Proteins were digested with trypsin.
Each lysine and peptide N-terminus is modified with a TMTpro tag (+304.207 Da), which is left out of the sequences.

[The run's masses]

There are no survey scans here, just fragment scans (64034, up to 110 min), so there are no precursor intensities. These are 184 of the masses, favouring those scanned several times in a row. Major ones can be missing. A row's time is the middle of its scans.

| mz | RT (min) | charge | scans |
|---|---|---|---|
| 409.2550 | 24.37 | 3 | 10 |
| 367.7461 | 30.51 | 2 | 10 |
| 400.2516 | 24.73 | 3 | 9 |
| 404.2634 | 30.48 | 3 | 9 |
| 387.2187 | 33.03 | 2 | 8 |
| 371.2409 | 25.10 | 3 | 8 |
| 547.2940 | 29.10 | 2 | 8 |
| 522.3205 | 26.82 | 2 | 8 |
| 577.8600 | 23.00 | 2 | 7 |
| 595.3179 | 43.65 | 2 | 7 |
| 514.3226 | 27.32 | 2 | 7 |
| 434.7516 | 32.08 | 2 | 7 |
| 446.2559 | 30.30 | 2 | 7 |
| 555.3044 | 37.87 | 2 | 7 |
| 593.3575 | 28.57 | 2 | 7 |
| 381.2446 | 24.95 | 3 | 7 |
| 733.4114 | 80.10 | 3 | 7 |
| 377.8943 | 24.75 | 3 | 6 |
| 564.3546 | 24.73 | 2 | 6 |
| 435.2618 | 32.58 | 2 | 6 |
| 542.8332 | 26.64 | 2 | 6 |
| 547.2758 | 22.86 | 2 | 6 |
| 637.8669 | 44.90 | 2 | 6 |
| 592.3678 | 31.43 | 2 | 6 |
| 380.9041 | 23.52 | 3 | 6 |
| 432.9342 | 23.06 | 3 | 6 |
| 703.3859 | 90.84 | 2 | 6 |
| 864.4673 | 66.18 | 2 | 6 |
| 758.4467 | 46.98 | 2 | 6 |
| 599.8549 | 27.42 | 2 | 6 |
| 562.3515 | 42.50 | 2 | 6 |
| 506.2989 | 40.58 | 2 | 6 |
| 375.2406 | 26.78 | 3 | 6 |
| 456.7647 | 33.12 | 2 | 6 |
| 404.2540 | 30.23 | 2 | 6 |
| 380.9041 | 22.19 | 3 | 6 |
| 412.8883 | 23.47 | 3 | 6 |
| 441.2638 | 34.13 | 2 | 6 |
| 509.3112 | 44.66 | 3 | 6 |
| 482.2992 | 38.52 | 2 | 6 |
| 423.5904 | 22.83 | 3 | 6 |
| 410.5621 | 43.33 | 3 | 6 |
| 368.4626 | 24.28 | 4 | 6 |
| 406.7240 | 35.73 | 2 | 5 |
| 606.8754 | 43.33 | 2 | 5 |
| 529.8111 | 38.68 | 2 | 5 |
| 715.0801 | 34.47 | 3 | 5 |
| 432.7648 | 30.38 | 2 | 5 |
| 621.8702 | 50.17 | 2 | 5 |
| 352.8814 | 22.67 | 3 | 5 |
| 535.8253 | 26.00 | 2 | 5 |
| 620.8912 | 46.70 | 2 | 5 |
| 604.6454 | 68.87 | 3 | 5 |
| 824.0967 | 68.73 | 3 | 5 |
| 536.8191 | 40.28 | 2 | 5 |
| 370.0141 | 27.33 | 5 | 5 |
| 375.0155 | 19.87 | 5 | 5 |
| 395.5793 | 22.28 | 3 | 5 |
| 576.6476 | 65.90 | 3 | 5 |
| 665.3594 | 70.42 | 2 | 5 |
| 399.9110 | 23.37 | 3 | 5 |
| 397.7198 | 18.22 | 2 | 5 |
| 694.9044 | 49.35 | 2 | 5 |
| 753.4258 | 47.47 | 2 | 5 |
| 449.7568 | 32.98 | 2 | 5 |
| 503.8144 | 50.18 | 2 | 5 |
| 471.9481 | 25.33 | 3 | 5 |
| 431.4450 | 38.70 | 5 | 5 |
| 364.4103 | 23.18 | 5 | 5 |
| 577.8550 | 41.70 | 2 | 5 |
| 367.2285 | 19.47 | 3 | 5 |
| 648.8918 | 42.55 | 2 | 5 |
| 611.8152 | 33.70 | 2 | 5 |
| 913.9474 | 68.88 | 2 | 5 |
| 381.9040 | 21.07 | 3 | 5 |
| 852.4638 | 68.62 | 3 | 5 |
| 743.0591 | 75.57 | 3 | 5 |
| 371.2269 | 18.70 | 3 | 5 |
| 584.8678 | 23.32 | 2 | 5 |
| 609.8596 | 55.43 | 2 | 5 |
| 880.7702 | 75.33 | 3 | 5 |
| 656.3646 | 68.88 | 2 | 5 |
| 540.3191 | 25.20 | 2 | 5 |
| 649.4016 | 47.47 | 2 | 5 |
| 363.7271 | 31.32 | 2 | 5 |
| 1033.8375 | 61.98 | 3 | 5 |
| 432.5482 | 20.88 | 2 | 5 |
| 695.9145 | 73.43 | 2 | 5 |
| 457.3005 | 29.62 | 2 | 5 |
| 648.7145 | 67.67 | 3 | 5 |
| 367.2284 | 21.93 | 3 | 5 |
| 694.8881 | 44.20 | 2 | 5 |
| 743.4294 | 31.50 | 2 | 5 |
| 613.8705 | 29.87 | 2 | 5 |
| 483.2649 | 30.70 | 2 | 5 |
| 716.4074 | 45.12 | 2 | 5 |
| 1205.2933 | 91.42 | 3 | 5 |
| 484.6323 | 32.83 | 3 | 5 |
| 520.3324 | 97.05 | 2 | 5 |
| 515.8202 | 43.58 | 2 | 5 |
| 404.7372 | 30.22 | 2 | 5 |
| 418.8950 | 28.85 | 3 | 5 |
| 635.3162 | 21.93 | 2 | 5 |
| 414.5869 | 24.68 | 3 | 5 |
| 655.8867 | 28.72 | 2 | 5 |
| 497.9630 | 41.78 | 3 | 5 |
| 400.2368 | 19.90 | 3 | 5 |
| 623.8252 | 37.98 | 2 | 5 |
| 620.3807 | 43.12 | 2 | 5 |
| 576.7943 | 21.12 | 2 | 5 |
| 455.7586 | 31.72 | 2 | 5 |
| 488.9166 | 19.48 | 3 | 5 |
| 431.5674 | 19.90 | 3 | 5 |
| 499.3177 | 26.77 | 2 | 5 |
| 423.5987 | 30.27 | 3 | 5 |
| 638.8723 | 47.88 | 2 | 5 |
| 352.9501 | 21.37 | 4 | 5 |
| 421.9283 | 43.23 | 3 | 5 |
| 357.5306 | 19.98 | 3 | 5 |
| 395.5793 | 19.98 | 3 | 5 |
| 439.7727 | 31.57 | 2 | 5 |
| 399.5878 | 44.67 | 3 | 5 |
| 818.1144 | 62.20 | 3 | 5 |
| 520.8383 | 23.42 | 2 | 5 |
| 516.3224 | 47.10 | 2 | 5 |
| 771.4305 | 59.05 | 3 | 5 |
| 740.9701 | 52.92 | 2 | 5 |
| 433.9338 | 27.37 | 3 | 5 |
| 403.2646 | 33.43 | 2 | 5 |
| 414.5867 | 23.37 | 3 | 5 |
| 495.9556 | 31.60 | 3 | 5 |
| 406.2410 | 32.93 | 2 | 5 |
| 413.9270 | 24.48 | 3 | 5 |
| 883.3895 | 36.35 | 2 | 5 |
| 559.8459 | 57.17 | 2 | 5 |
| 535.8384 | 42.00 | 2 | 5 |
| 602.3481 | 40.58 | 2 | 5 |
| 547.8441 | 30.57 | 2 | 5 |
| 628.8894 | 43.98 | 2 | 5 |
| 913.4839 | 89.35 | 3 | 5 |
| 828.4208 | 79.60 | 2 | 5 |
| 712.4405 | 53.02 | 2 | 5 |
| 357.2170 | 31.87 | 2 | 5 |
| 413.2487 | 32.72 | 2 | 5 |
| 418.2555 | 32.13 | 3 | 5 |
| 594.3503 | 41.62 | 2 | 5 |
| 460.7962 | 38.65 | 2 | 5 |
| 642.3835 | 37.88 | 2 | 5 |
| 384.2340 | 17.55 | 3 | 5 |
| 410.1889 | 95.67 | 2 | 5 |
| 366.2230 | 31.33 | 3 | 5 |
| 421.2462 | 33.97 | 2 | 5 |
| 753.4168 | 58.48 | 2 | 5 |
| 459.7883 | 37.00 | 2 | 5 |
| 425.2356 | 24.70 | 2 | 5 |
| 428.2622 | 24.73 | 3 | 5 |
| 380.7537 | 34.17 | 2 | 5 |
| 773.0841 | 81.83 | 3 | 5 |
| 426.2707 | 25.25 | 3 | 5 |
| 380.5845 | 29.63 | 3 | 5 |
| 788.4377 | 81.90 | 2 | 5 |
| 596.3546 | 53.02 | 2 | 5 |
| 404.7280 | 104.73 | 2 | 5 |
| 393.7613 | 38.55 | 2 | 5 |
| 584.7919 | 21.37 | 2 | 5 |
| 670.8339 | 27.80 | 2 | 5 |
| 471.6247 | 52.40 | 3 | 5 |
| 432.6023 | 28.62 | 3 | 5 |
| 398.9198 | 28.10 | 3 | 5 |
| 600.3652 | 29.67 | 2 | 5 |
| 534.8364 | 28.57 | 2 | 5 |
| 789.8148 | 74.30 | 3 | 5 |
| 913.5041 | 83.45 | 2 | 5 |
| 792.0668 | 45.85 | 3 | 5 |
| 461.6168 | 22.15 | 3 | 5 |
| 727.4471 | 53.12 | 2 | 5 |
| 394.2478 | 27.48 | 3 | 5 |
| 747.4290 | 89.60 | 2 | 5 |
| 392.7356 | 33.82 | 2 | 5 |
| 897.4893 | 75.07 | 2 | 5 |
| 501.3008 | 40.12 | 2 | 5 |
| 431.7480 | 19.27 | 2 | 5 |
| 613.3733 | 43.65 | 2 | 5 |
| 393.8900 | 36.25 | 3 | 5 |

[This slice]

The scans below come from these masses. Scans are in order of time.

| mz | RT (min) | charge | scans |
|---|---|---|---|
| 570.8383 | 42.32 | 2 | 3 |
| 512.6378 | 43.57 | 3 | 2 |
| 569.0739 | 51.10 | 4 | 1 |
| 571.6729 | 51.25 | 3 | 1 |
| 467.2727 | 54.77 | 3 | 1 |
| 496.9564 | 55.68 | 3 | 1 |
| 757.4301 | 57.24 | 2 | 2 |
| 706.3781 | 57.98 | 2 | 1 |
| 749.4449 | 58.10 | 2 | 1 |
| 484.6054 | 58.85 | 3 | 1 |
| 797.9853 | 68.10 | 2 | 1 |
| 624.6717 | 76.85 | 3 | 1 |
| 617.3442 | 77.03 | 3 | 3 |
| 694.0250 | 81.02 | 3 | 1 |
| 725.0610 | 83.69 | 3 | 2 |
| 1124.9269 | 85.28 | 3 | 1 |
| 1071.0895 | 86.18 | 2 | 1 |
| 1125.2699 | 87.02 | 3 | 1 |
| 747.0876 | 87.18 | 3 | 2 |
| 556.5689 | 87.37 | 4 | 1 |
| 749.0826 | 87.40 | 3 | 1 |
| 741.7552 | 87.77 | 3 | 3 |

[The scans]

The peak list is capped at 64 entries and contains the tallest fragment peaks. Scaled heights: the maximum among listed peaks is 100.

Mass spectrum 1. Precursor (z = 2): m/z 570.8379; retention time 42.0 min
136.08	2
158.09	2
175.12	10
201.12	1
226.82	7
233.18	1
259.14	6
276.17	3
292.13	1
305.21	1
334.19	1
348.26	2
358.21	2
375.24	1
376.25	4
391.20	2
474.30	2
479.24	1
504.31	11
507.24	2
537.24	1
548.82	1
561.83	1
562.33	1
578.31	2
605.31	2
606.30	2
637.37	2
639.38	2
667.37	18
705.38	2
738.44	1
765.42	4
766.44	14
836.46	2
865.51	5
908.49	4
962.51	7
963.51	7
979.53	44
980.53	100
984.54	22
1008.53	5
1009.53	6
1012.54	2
Labelled peaks: 175.12 [y1 +R] | 276.17 [y2 +T] | 375.24 [y3 +V] | 474.30 [y4 +V] | 637.37 [y5 +Y] | 765.42 [y6 +Q] | 376.25 [b1 +A] | 504.31 [b2 +Q] | 667.37 [b3 +Y] | 766.44 [b4 +V] | 865.51 [b5 +V] | 158.09 [y1-NH3] | 259.14 [y2-NH3] | 358.21 [y3-NH3] | 348.26 [a1] | 639.38 [a3] | 738.44 [a4] | 561.83 [prec-H2O 2+] | 562.33 [prec-NH3 2+] | 391.20 [QYV internal] | 136.08 [immonium Y] | 305.21 [intact tag]
Shortlist:
1. AQYVVTR - 0.99

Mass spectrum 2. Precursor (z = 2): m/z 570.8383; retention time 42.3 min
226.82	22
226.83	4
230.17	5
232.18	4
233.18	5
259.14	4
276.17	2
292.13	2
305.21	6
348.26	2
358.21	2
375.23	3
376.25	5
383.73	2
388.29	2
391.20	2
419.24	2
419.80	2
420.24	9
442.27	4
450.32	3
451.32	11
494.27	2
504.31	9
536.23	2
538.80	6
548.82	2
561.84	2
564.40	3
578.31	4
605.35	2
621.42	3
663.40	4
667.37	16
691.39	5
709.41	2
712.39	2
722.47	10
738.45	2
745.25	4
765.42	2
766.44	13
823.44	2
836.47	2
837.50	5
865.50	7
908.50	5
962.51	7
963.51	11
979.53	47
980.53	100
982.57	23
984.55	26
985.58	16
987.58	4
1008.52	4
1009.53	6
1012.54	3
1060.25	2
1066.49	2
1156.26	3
Same precursor as scan 1 and at about the same time. Shared peaks include scan 1's b1, b2, b3, b4, b5, y2, y3 and y6.
Labelled peaks: 276.17 [y2 +TR] | 375.23 [y3 +V] | 765.42 [y6 +QYV] | 376.25 [b1 +A] | 504.31 [b2 +Q] | 667.37 [b3 +Y] | 766.44 [b4 +V] | 865.50 [b5 +V] | 259.14 [y2-NH3] | 358.21 [y3-NH3] | 348.26 [a1] | 738.45 [a4] | 561.84 [prec-H2O 2+] | 305.21 [intact tag]
Shortlist:
1. AQYVVTR - 0.90

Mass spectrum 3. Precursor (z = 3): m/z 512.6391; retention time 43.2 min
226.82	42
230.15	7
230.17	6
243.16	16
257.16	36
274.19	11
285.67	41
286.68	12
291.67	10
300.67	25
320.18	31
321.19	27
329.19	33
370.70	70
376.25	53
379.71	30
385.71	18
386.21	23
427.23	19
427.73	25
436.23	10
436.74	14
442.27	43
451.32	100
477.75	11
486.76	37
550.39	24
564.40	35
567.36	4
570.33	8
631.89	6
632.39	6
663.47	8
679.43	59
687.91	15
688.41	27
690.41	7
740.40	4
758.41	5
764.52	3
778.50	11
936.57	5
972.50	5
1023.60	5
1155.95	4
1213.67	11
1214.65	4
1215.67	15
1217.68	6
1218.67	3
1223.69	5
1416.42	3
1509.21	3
Labelled peaks: 451.32 [y1 +K] | 564.40 [y2 +L] | 679.43 [y3 +D] | 778.50 [y4 +V] | 936.57 [y6 +GT] | 1023.60 [y7 +S] | 376.25 [b1 +A] | 257.16 [b2 2+ +H] | 300.67 [b3 2+ +S] | 329.19 [b4 2+ +G] | 758.41 [b5 +T] | 379.71 [b5 2+] | 972.50 [b7 +VD] | 486.76 [b7 2+] | 291.67 [b3-H2O 2+] | 320.18 [b4-H2O 2+] | 740.40 [b5-H2O] | 370.70 [b5-H2O 2+] | 477.75 [b7-H2O 2+]
Shortlist:
1. AHSGTVDLK - 0.99

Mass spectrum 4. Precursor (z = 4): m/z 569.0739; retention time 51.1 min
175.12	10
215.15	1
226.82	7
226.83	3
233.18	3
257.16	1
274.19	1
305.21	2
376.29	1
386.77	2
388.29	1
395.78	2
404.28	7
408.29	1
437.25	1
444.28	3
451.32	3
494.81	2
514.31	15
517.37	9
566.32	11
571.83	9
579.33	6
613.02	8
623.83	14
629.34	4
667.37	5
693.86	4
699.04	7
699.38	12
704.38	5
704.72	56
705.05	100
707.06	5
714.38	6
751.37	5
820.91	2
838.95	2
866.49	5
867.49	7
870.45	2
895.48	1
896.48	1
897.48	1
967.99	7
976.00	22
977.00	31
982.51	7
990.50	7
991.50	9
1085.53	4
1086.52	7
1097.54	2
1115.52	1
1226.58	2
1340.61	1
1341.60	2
Labelled peaks: 175.12 [y1 +R] | 274.19 [y2 +V] | 437.25 [y3 +Y] | 514.31 [y6 2+ +GKT] | 571.83 [y7 2+ +D] | 629.34 [y8 2+ +D] | 693.86 [y9 2+ +E] | 751.37 [y10 2+ +D] | 404.28 [b1 +V] | 517.37 [b2 +L] | 386.77 [b4 2+ +VR] | 444.28 [b5 2+ +D] | 566.32 [b7 2+ +ED] | 623.83 [b8 2+ +D] | 579.33 [b10 3+ +GK] | 613.02 [b11 3+ +T] | 667.37 [b12 3+ +Y] | 257.16 [y2-NH3] | 820.91 [y11-NH3 2+] | 870.45 [y12-NH3 2+] | 376.29 [a1] | 305.21 [intact tag]
Shortlist:
1. VLVRDEDDGKTYVR - 0.99

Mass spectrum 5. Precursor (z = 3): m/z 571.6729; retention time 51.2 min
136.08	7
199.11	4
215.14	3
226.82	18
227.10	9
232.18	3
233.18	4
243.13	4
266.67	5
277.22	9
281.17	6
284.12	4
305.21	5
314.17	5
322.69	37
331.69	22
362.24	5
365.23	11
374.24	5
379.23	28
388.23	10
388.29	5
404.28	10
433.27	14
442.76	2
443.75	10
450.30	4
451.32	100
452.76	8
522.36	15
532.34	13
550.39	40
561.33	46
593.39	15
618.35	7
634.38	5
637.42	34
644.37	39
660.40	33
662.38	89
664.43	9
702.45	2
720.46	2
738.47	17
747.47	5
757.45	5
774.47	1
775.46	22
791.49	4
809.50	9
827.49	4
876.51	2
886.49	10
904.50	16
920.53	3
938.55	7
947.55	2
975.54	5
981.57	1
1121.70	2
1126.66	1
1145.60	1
Labelled peaks: 451.32 [y1 +K] | 550.39 [y2 +V] | 637.42 [y3 +S] | 738.47 [y4 +T] | 809.50 [y5 +A] | 938.55 [y6 +E] | 362.24 [b1 +G] | 433.27 [b2 +A] | 561.33 [b3 +Q] | 662.38 [b4 +T] | 775.46 [b5 +I] | 904.50 [b6 +E] | 975.54 [b7 +A] | 720.46 [y4-H2O] | 791.49 [y5-H2O] | 920.53 [y6-H2O] | 644.37 [b4-H2O] | 757.45 [b5-H2O] | 886.49 [b6-H2O] | 634.38 [a4] | 747.47 [a5] | 876.51 [a6] | 947.55 [a7] | 215.14 [TI internal] | 243.13 [IE internal] | 305.21 [intact tag]
Shortlist:
1. GAQTIEATSVK - 0.99

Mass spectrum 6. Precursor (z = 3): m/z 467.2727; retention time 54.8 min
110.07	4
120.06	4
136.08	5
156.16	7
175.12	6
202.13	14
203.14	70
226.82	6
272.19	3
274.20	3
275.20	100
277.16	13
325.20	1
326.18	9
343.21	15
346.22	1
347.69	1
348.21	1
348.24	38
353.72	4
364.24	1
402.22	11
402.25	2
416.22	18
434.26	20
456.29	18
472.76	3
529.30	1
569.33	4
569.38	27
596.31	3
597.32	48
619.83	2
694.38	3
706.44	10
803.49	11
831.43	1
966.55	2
Labelled peaks: 175.12 [y1 +R] | 343.21 [y3 +PA] | 456.29 [y4 +I] | 569.38 [y5 +L] | 706.44 [y6 +H] | 353.72 [y6 2+] | 803.49 [y7 +P] | 402.25 [y7 2+] | 966.55 [y8 +Y] | 434.26 [b1 +E] | 597.32 [b2 +Y] | 694.38 [b3 +P] | 831.43 [b4 +H] | 416.22 [b4 2+] | 472.76 [b5 2+ +L] | 529.30 [b6 2+ +I] | 325.20 [y3-H2O] | 326.18 [y3-NH3] | 569.33 [a2] | 364.24 [HLI internal] | 110.07 [immonium H] | 136.08 [immonium Y]
Shortlist:
1. EYPHLIPAR - 0.99

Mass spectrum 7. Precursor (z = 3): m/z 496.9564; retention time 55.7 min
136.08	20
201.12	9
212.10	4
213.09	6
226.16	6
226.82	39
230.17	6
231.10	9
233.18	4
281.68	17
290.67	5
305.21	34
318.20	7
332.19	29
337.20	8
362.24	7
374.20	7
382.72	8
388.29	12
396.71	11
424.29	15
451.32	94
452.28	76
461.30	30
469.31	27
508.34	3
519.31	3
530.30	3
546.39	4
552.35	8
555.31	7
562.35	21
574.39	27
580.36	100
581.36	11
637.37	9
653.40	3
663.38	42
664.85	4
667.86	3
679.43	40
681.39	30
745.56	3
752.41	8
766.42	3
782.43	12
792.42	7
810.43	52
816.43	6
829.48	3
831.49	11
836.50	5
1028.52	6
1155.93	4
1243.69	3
Labelled peaks: 451.32 [y1 +K] | 226.16 [y1 2+] | 580.36 [y2 +E] | 679.43 [y3 +V] | 452.28 [b1 +F] | 681.39 [b3 +QT] | 810.43 [b4 +E] | 562.35 [y2-H2O] | 281.68 [y2-H2O 2+] | 663.38 [b3-H2O] | 792.42 [b4-H2O] | 424.29 [a1] | 552.35 [a2] | 653.40 [a3] | 782.43 [a4] | 213.09 [TE-H2O internal] | 231.10 [TE internal] | 305.21 [intact tag]
Shortlist:
1. FQTEVEK - 0.90

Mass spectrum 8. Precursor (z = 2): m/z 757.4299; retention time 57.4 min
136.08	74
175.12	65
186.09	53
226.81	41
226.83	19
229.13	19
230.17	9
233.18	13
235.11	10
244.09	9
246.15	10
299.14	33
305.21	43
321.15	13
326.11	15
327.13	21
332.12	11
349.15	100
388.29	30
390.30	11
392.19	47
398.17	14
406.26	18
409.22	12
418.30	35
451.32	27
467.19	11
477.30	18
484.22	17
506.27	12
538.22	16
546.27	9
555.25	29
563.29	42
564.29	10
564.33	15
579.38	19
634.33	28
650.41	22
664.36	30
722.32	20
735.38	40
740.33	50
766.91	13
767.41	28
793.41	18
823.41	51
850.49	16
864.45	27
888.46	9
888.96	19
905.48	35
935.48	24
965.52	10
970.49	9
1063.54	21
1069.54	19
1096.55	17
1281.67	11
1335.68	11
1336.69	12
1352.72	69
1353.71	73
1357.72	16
Labelled peaks: 451.32 [y1 +K] | 579.38 [y2 +Q] | 650.41 [y3 +A] | 850.49 [y5 +EA] | 965.52 [y6 +D] | 1096.55 [y7 +M] | 418.30 [b1 +L] | 664.36 [b3 +MD] | 793.41 [b4 +E] | 864.45 [b5 +A] | 935.48 [b6 +A] | 1063.54 [b7 +Q] | 390.30 [a1] | 305.21 [intact tag]
Shortlist:
1. LMDEAAQK - 0.99

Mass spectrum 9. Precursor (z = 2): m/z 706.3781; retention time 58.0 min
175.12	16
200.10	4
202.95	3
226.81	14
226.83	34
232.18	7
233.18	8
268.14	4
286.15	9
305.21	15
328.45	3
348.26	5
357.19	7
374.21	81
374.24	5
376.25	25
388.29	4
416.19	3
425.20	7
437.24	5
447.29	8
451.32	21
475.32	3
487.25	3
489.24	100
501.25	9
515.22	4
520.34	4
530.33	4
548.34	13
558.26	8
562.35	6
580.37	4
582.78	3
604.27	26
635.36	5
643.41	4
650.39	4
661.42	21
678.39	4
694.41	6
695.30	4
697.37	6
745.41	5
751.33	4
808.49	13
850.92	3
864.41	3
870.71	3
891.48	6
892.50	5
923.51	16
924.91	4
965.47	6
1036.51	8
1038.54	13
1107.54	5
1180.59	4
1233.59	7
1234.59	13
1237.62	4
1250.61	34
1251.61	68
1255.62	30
Labelled peaks: 175.12 [y1 +R] | 374.21 [y3 +AQ] | 489.24 [y4 +D] | 604.27 [y5 +N(deam)] | 751.33 [y6 +F] | 965.47 [y8 +TL] | 1036.51 [y9 +A] | 376.25 [b1 +A] | 447.29 [b2 +A] | 548.34 [b3 +T] | 661.42 [b4 +L] | 808.49 [b5 +F] | 923.51 [b6 +N(deam)] | 1038.54 [b7 +D] | 286.15 [y2-NH3] | 357.19 [y3-NH3] | 530.33 [b3-H2O] | 643.41 [b4-H2O] | 348.26 [a1] | 520.34 [a3] | 697.37 [prec-H2O 2+] | 200.10 [AQ internal] | 305.21 [intact tag]
Shortlist:
1. AATLFN(deam)DAQR - 0.99

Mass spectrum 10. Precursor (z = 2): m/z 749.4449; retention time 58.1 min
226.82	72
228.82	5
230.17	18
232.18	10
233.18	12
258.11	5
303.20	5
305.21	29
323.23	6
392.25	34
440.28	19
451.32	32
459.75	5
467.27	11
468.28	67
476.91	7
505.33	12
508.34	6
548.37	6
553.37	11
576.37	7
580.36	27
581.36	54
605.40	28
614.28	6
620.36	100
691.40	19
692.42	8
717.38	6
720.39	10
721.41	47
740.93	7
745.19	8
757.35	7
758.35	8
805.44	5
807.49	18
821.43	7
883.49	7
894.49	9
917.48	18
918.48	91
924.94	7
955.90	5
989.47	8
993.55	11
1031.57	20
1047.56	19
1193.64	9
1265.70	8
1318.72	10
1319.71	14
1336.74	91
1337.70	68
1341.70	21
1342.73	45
Labelled peaks: 451.32 [y1 +K] | 580.36 [y2 +E] | 807.49 [y4 +NL] | 993.55 [y6 +AD] | 392.25 [b1 +S] | 505.33 [b2 +L] | 576.37 [b3 +A] | 691.40 [b4 +D] | 805.44 [b5 +N] | 1047.56 [b7 +LE] | 548.37 [a3] | 740.93 [prec-NH3 2+] | 305.21 [intact tag]
Shortlist:
1. SLADNLEK - 0.99

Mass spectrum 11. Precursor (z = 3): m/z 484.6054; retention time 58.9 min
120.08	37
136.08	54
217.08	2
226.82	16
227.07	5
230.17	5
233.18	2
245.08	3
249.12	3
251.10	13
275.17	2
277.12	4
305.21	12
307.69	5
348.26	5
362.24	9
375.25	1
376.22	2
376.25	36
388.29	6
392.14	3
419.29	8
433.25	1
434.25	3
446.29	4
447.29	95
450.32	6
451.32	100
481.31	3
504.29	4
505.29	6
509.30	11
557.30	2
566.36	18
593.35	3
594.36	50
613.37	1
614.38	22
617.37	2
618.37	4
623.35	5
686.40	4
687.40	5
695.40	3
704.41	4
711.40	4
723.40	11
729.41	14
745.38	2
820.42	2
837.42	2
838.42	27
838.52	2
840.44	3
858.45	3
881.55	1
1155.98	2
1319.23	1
Labelled peaks: 451.32 [y1 +K] | 614.38 [y2 +Y] | 307.69 [y2 2+] | 729.41 [y3 +D] | 858.45 [y4 +E] | 376.25 [b1 +A] | 447.29 [b2 +A] | 594.36 [b3 +F] | 723.40 [b4 +E] | 838.42 [b5 +D] | 711.40 [y3-H2O] | 840.44 [y4-H2O] | 820.42 [b5-H2O] | 348.26 [a1] | 419.29 [a2] | 566.36 [a3] | 695.40 [a4] | 217.08 [ED-CO internal] | 227.07 [ED-H2O internal] | 245.08 [ED internal] | 249.12 [FE-CO internal] | 277.12 [FE internal] | 392.14 [FED internal] | 120.08 [immonium F] | 136.08 [immonium Y] | 305.21 [intact tag]
Shortlist:
1. AAFEDYK - 0.99

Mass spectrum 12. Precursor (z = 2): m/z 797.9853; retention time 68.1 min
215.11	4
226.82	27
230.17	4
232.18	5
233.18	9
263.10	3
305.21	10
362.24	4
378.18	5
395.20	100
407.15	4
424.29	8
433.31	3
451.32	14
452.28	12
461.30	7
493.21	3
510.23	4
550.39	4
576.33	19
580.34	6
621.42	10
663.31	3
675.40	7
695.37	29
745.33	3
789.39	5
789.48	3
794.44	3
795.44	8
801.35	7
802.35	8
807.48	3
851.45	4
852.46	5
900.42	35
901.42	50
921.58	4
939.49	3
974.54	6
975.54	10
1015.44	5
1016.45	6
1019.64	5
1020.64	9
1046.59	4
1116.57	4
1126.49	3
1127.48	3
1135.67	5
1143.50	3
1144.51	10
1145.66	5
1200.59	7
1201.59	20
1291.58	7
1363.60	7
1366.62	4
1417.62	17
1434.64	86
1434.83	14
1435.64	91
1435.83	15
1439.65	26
Labelled peaks: 451.32 [y1 +K] | 550.39 [y2 +V] | 621.42 [y3 +A] | 807.48 [y5 +AD] | 1019.64 [y7 +VL] | 362.24 [b1 +G] | 461.30 [b2 +V] | 576.33 [b3 +N(deam)] | 675.40 [b4 +V] | 974.54 [b7 +LAD] | 433.31 [a2] | 789.48 [prec-NH3 2+] | 305.21 [intact tag]
Shortlist:
1. GVN(deam)VLADAVK - 0.90

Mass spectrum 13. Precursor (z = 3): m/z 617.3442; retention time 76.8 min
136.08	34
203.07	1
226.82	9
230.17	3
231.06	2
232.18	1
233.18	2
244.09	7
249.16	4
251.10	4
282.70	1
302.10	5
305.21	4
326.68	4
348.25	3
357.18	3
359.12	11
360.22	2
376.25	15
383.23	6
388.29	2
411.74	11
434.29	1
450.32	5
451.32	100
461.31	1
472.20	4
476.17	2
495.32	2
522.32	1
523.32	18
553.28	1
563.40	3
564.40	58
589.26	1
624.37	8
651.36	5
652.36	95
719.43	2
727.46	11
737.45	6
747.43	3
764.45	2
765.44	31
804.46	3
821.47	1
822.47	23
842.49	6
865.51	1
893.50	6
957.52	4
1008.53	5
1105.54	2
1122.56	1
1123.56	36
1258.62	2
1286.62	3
Labelled peaks: 451.32 [y1 +K] | 564.40 [y2 +I] | 282.70 [y2 2+] | 727.46 [y3 +Y] | 842.49 [y4 +D] | 957.52 [y5 +D] | 376.25 [b1 +A] | 523.32 [b2 +F] | 652.36 [b3 +E] | 765.44 [b4 +I] | 822.47 [b5 +G] | 893.50 [b6 +A] | 1008.53 [b7 +D] | 1123.56 [b8 +D] | 1286.62 [b9 +Y] | 434.29 [y1-NH3] | 747.43 [b4-H2O] | 804.46 [b5-H2O] | 1105.54 [b8-H2O] | 348.25 [a1] | 495.32 [a2] | 624.37 [a3] | 737.45 [a4] | 865.51 [a6] | 1258.62 [a9] | 203.07 [DD-CO internal] | 231.06 [DD internal] | 244.09 [GAD internal] | 302.10 [ADD internal] | 357.18 [IGAD internal] | 359.12 [GADD internal] | 136.08 [immonium Y] | 305.21 [intact tag]
Shortlist:
1. AFEIGADDYIK - 0.99

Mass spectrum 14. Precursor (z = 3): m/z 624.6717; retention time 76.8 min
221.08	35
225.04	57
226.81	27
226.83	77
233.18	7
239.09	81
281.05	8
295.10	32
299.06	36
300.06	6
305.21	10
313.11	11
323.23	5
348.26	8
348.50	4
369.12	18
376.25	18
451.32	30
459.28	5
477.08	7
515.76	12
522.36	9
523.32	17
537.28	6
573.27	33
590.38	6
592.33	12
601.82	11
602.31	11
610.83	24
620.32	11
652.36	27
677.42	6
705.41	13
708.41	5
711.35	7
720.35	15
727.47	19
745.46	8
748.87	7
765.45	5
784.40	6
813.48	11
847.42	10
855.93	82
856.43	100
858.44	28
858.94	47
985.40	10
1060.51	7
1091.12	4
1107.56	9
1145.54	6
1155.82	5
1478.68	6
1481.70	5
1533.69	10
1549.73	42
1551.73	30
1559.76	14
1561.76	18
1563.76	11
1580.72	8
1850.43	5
Relative to scan 13, the neutral mass is about 21.98 Da heavier. Recurring here: that scan's b1, b2, b3, b4, y1 and y3. Shifted by that mass: scan 13's b8 to 1145.54.
Labelled peaks: 451.32 [y1 +K] | 727.47 [y3 +YI] | 1107.56 [y7] | 610.83 [y8 2+ +I] | 748.87 [y10 2+ +FE] | 376.25 [b1 +A] | 523.32 [b2 +F] | 652.36 [b3 +E] | 765.45 [b4 +I] | 1145.54 [b8] | 601.82 [y8-H2O 2+] | 602.31 [y8-NH3 2+] | 348.26 [a1] | 305.21 [intact tag]
Shortlist:
1. AFEIGADDYIK and a sodium ion in place of a proton (+21.982 Da), position not fixed by the fragments - 0.90

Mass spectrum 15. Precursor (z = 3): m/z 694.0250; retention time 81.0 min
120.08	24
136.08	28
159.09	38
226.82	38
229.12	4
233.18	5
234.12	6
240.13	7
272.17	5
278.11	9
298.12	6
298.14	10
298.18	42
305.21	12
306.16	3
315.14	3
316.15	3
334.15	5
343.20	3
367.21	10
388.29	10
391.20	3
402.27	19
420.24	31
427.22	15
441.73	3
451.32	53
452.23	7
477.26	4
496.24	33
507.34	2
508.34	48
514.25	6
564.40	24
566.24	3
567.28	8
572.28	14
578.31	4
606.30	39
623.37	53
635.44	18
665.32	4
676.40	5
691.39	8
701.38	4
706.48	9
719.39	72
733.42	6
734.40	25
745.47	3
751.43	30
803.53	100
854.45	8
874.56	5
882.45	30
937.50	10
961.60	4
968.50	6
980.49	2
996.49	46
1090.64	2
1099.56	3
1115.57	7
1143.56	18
Labelled peaks: 451.32 [y1 +K] | 508.34 [y2 +G] | 623.37 [y3 +D] | 751.43 [y4 +Q] | 937.50 [y5 +W] | 420.24 [b1 +N(deam)] | 477.26 [b2 +G] | 606.30 [b3 +E] | 719.39 [b4 +L] | 882.45 [b5 +Y] | 996.49 [b6 +N] | 1143.56 [b7 +F] | 733.42 [y4-H2O] | 734.40 [y4-NH3] | 367.21 [y4-H2O 2+] | 701.38 [b4-H2O] | 578.31 [a3] | 691.39 [a4] | 854.45 [a5] | 968.50 [a6] | 1115.57 [a7] | 278.11 [YN internal] | 306.16 [FW-CO internal] | 315.14 [WQ internal] | 334.15 [FW internal] | 391.20 [LYN internal] | 120.08 [immonium F] | 136.08 [immonium Y] | 159.09 [immonium W] | 305.21 [intact tag]
Shortlist:
1. N(deam)GELYNFWQDGK - 0.99

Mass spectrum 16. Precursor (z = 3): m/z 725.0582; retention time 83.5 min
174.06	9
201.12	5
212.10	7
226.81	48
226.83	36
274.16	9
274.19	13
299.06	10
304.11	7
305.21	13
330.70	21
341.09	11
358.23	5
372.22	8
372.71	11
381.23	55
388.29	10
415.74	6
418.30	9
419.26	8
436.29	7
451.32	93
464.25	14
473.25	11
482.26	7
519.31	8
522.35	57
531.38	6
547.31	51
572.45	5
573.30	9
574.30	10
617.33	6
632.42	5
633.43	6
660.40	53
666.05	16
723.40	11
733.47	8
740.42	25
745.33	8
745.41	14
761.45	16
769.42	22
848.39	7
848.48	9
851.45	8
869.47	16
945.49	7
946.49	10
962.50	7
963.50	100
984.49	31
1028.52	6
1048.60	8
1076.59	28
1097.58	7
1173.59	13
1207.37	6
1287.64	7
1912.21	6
Labelled peaks: 451.32 [y1 +K] | 522.35 [y2 +A] | 740.42 [y3 +W(diox)] | 869.47 [y4 +E] | 984.49 [y5 +D] | 1097.58 [y6 +L] | 419.26 [b1 +N] | 547.31 [b2 +Q] | 660.40 [b3 +L] | 761.45 [b4 +T] | 848.48 [b5 +S] | 963.50 [b6 +D] | 1076.59 [b7 +L] | 723.40 [y3-NH3] | 851.45 [y4-H2O] | 945.49 [b6-H2O] | 1048.60 [a7] | 304.11 [TSD internal] | 305.21 [intact tag]
Shortlist:
1. NQLTSDLLDEW(diox)AK - 0.90

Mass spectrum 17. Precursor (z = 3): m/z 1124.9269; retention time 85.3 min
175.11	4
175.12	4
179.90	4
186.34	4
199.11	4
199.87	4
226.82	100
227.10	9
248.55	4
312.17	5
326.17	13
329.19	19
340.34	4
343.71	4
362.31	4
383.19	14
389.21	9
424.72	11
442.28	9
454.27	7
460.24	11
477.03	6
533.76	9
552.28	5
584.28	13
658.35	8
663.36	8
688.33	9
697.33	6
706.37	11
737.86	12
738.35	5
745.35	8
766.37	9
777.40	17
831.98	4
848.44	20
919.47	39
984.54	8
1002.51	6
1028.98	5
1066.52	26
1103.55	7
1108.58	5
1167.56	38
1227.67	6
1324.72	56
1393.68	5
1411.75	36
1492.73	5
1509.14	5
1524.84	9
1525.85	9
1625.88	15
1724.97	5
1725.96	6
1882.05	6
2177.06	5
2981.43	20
Labelled peaks: 175.12 [y1 +R] | 329.19 [y3 +PG] | 442.28 [y4 +L] | 658.35 [y6 +SE] | 984.54 [y9 +NVL] | 1227.67 [y12 +GSV] | 1324.72 [y13 +P] | 1411.75 [y14 +S] | 1524.84 [y15 +L] | 1625.88 [y16 +T] | 1724.97 [y17 +V] | 706.37 [b4] | 777.40 [b5 +A] | 848.44 [b6 +A] | 919.47 [b7 +A] | 1066.52 [b8 +M(ox)] | 1167.56 [b9 +T] | 1492.73 [b12 +PEV] | 312.17 [y3-NH3] | 1002.51 [b8-CH4SO] | 199.11 [TP internal] | 227.10 [PE internal] | 326.17 [PEV internal] | 383.19 [PEVG internal] | 1525.85 [y15 M+1] | 1725.96 [y17 M+1]
Shortlist:
1. SAENAAAM(ox)TPEVGVVTLSPGSVNVLSELPGR - 0.99

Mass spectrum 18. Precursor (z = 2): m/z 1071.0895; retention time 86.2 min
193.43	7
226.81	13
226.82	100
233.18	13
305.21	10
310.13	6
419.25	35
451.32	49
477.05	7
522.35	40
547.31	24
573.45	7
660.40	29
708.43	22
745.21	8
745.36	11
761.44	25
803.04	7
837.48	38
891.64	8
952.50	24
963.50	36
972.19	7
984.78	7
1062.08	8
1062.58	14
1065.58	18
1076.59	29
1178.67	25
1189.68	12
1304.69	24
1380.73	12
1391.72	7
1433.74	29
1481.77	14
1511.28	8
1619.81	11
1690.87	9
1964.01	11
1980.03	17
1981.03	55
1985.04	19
Against scan 16, this peptide measures about 31.99 Da lighter. Recurring here: scan 16's b1, b2, b3, b4, b6, b7, y1 and y2. Moved by the same mass: that scan's y3 to 708.43, y4 to 837.48, y5 to 952.50, y6 to 1065.58.
Labelled peaks: 451.32 [y1 +K] | 522.35 [y2 +A] | 708.43 [y3 +W] | 837.48 [y4 +E] | 952.50 [y5 +D] | 1065.58 [y6 +L] | 1178.67 [y7 +L] | 1380.73 [y9 +SD] | 1481.77 [y10 +T] | 419.25 [b1 +N] | 547.31 [b2 +Q] | 660.40 [b3 +L] | 761.44 [b4 +T] | 963.50 [b6 +SD] | 1076.59 [b7 +L] | 1304.69 [b9 +LD] | 1433.74 [b10 +E] | 1619.81 [b11 +W] | 1690.87 [b12 +A] | 1062.08 [prec-H2O 2+] | 305.21 [intact tag] | 1062.58 [prec-H2O 2+ M+1]
Shortlist:
1. NQLTSDLLDEWAK - 0.99

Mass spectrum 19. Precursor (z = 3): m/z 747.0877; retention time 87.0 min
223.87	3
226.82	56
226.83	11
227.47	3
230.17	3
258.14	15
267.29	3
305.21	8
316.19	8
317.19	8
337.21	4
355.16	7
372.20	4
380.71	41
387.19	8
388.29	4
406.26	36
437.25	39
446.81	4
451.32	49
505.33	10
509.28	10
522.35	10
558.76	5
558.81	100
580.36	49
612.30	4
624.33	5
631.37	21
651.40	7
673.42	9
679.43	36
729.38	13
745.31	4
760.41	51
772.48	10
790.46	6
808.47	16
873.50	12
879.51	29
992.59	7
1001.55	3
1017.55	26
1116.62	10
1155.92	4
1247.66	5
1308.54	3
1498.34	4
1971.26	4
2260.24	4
Labelled peaks: 451.32 [y1 +K] | 580.36 [y2 +E] | 679.43 [y3 +V] | 808.47 [y4 +E] | 879.51 [y5 +A] | 992.59 [y6 +I] | 406.26 [b1 +T] | 631.37 [b3 +PQ] | 760.41 [b4 +E] | 873.50 [b5 +L] | 1001.55 [b6 +Q] | 1247.66 [b8 +VM(ox)] | 790.46 [y4-H2O] | 355.16 [PQE internal] | 305.21 [intact tag]
Shortlist:
1. TPQELQVM(ox)IAEVEK - 0.99

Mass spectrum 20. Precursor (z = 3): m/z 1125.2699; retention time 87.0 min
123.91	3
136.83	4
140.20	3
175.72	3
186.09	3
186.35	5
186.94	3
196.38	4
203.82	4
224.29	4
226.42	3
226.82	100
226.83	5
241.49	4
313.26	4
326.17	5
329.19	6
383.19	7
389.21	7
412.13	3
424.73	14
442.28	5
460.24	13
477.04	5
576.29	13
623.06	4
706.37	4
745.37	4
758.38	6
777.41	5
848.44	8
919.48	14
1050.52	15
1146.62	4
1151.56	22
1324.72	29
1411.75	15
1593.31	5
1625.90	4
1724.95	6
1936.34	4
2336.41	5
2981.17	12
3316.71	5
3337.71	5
Labelled peaks: 329.19 [y3 +PGR] | 442.28 [y4 +L] | 1324.72 [y13] | 1411.75 [y14 +S] | 1724.95 [y17 +VTL] | 706.37 [b4] | 777.41 [b5 +A] | 848.44 [b6 +A] | 919.48 [b7 +A] | 1050.52 [b8 +M] | 1151.56 [b9 +T]
Shortlist:
1. SAENAAAMTP(ox)EVGVVTLSPGSVNVLSELPGR picked at isotope +1 - 0.90

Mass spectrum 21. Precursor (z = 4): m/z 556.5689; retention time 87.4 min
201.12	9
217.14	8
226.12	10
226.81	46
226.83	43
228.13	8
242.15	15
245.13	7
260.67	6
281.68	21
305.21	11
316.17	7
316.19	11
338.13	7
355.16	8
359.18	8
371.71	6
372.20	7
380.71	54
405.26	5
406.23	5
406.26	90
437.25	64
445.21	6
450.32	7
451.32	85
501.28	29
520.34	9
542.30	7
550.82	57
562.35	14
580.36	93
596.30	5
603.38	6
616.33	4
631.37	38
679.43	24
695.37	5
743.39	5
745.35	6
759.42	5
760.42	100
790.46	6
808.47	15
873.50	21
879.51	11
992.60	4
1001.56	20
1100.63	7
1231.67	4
Compared with scan 19, this peptide measures about 15.99 Da lighter. The peaks in common include scan 19's b5, b6, y1, y2, y3, y4, y5 and y6. Moved by the same mass: that scan's b8 to 1231.67.
Labelled peaks: 451.32 [y1 +K] | 580.36 [y2 +E] | 679.43 [y3 +V] | 808.47 [y4 +E] | 879.51 [y5 +A] | 992.60 [y6 +I] | 406.26 [b1 +T] | 631.37 [b3 +PQ] | 760.42 [b4 +E] | 873.50 [b5 +L] | 1001.56 [b6 +Q] | 1100.63 [b7 +V] | 1231.67 [b8 +M] | 562.35 [y2-H2O] | 281.68 [y2-H2O 2+] | 790.46 [y4-H2O] | 743.39 [b4-NH3] | 603.38 [a3] | 217.14 [MI-CO internal] | 226.12 [PQ internal] | 228.13 [QV internal] | 242.15 [LQ internal] | 245.13 [MI internal] | 316.17 [MIA internal] | 355.16 [PQE internal] | 359.18 [QVM internal] | 445.21 [MIAE internal] | 596.30 [PQELQ internal] | 695.37 [PQELQV internal] | 305.21 [intact tag]
Shortlist:
1. TPQELQVMIAEVEK - 0.99

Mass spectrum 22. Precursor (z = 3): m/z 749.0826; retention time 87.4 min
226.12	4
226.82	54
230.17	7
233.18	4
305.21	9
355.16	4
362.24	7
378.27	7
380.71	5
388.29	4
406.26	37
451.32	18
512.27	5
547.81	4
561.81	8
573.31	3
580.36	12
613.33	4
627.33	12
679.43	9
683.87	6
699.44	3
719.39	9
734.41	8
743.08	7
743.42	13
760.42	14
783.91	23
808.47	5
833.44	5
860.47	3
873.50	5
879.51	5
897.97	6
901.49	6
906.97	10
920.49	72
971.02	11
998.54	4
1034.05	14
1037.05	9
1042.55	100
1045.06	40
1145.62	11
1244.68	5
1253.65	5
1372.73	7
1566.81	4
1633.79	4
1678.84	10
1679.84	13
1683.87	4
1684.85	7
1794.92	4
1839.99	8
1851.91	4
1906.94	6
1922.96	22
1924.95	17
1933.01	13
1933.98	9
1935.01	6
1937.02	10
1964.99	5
Labelled peaks: none made
Shortlist: unidentified

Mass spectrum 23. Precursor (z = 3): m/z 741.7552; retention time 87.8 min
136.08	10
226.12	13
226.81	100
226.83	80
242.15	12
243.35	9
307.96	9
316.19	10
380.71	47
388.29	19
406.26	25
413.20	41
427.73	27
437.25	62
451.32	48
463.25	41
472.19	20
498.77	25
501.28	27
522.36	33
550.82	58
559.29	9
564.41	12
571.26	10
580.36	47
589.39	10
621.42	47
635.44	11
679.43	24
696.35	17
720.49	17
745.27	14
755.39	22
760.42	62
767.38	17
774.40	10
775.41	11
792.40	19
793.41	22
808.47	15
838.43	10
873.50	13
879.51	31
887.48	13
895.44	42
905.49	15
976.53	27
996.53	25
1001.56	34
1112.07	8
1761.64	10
Same neutral mass as scan 21, at another charge and at about the same time. Shared peaks include scan 21's b4, b5, b6, y1, y2, y3, y4 and y5.
Labelled peaks: 451.32 [y1 +K] | 580.36 [y2 +E] | 679.43 [y3 +V] | 808.47 [y4 +E] | 879.51 [y5 +A] | 406.26 [b1 +T] | 760.42 [b4 +PQE] | 873.50 [b5 +L] | 1001.56 [b6 +Q]
Shortlist:
1. TPQELQVMIAEVEK - 0.99

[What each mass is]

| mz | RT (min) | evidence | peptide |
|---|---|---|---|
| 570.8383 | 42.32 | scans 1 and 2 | AQYVVTR |
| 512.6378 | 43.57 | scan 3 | AHSGTVDLK |
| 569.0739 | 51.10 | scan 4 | VLVRDEDDGKTYVR |
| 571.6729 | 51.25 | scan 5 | GAQTIEATSVK |
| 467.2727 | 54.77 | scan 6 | EYPHLIPAR |
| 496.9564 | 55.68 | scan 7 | FQTEVEK |
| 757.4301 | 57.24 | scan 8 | LMDEAAQK |
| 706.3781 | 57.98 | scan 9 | AATLFN(deam)DAQR |
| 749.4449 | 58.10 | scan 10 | SLADNLEK |
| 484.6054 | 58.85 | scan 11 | AAFEDYK |
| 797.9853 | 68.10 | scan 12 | GVN(deam)VLADAVK |
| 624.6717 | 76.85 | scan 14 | AFEIGADDYIK, carrying a sodium ion in place of a proton (+21.982 Da) at an undetermined site |
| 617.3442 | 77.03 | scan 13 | AFEIGADDYIK |
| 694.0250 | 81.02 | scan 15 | N(deam)GELYNFWQDGK |
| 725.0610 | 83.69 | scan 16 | NQLTSDLLDEW(diox)AK |
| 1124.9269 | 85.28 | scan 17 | SAENAAAM(ox)TPEVGVVTLSPGSVNVLSELPGR |
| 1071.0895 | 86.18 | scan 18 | NQLTSDLLDEWAK |
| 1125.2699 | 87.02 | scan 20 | SAENAAAMTP(ox)EVGVVTLSPGSVNVLSELPGR picked at isotope +1 |
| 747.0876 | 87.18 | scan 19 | TPQELQVM(ox)IAEVEK |
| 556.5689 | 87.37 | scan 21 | TPQELQVMIAEVEK |
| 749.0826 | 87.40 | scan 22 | unknown |
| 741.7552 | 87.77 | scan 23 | TPQELQVMIAEVEK |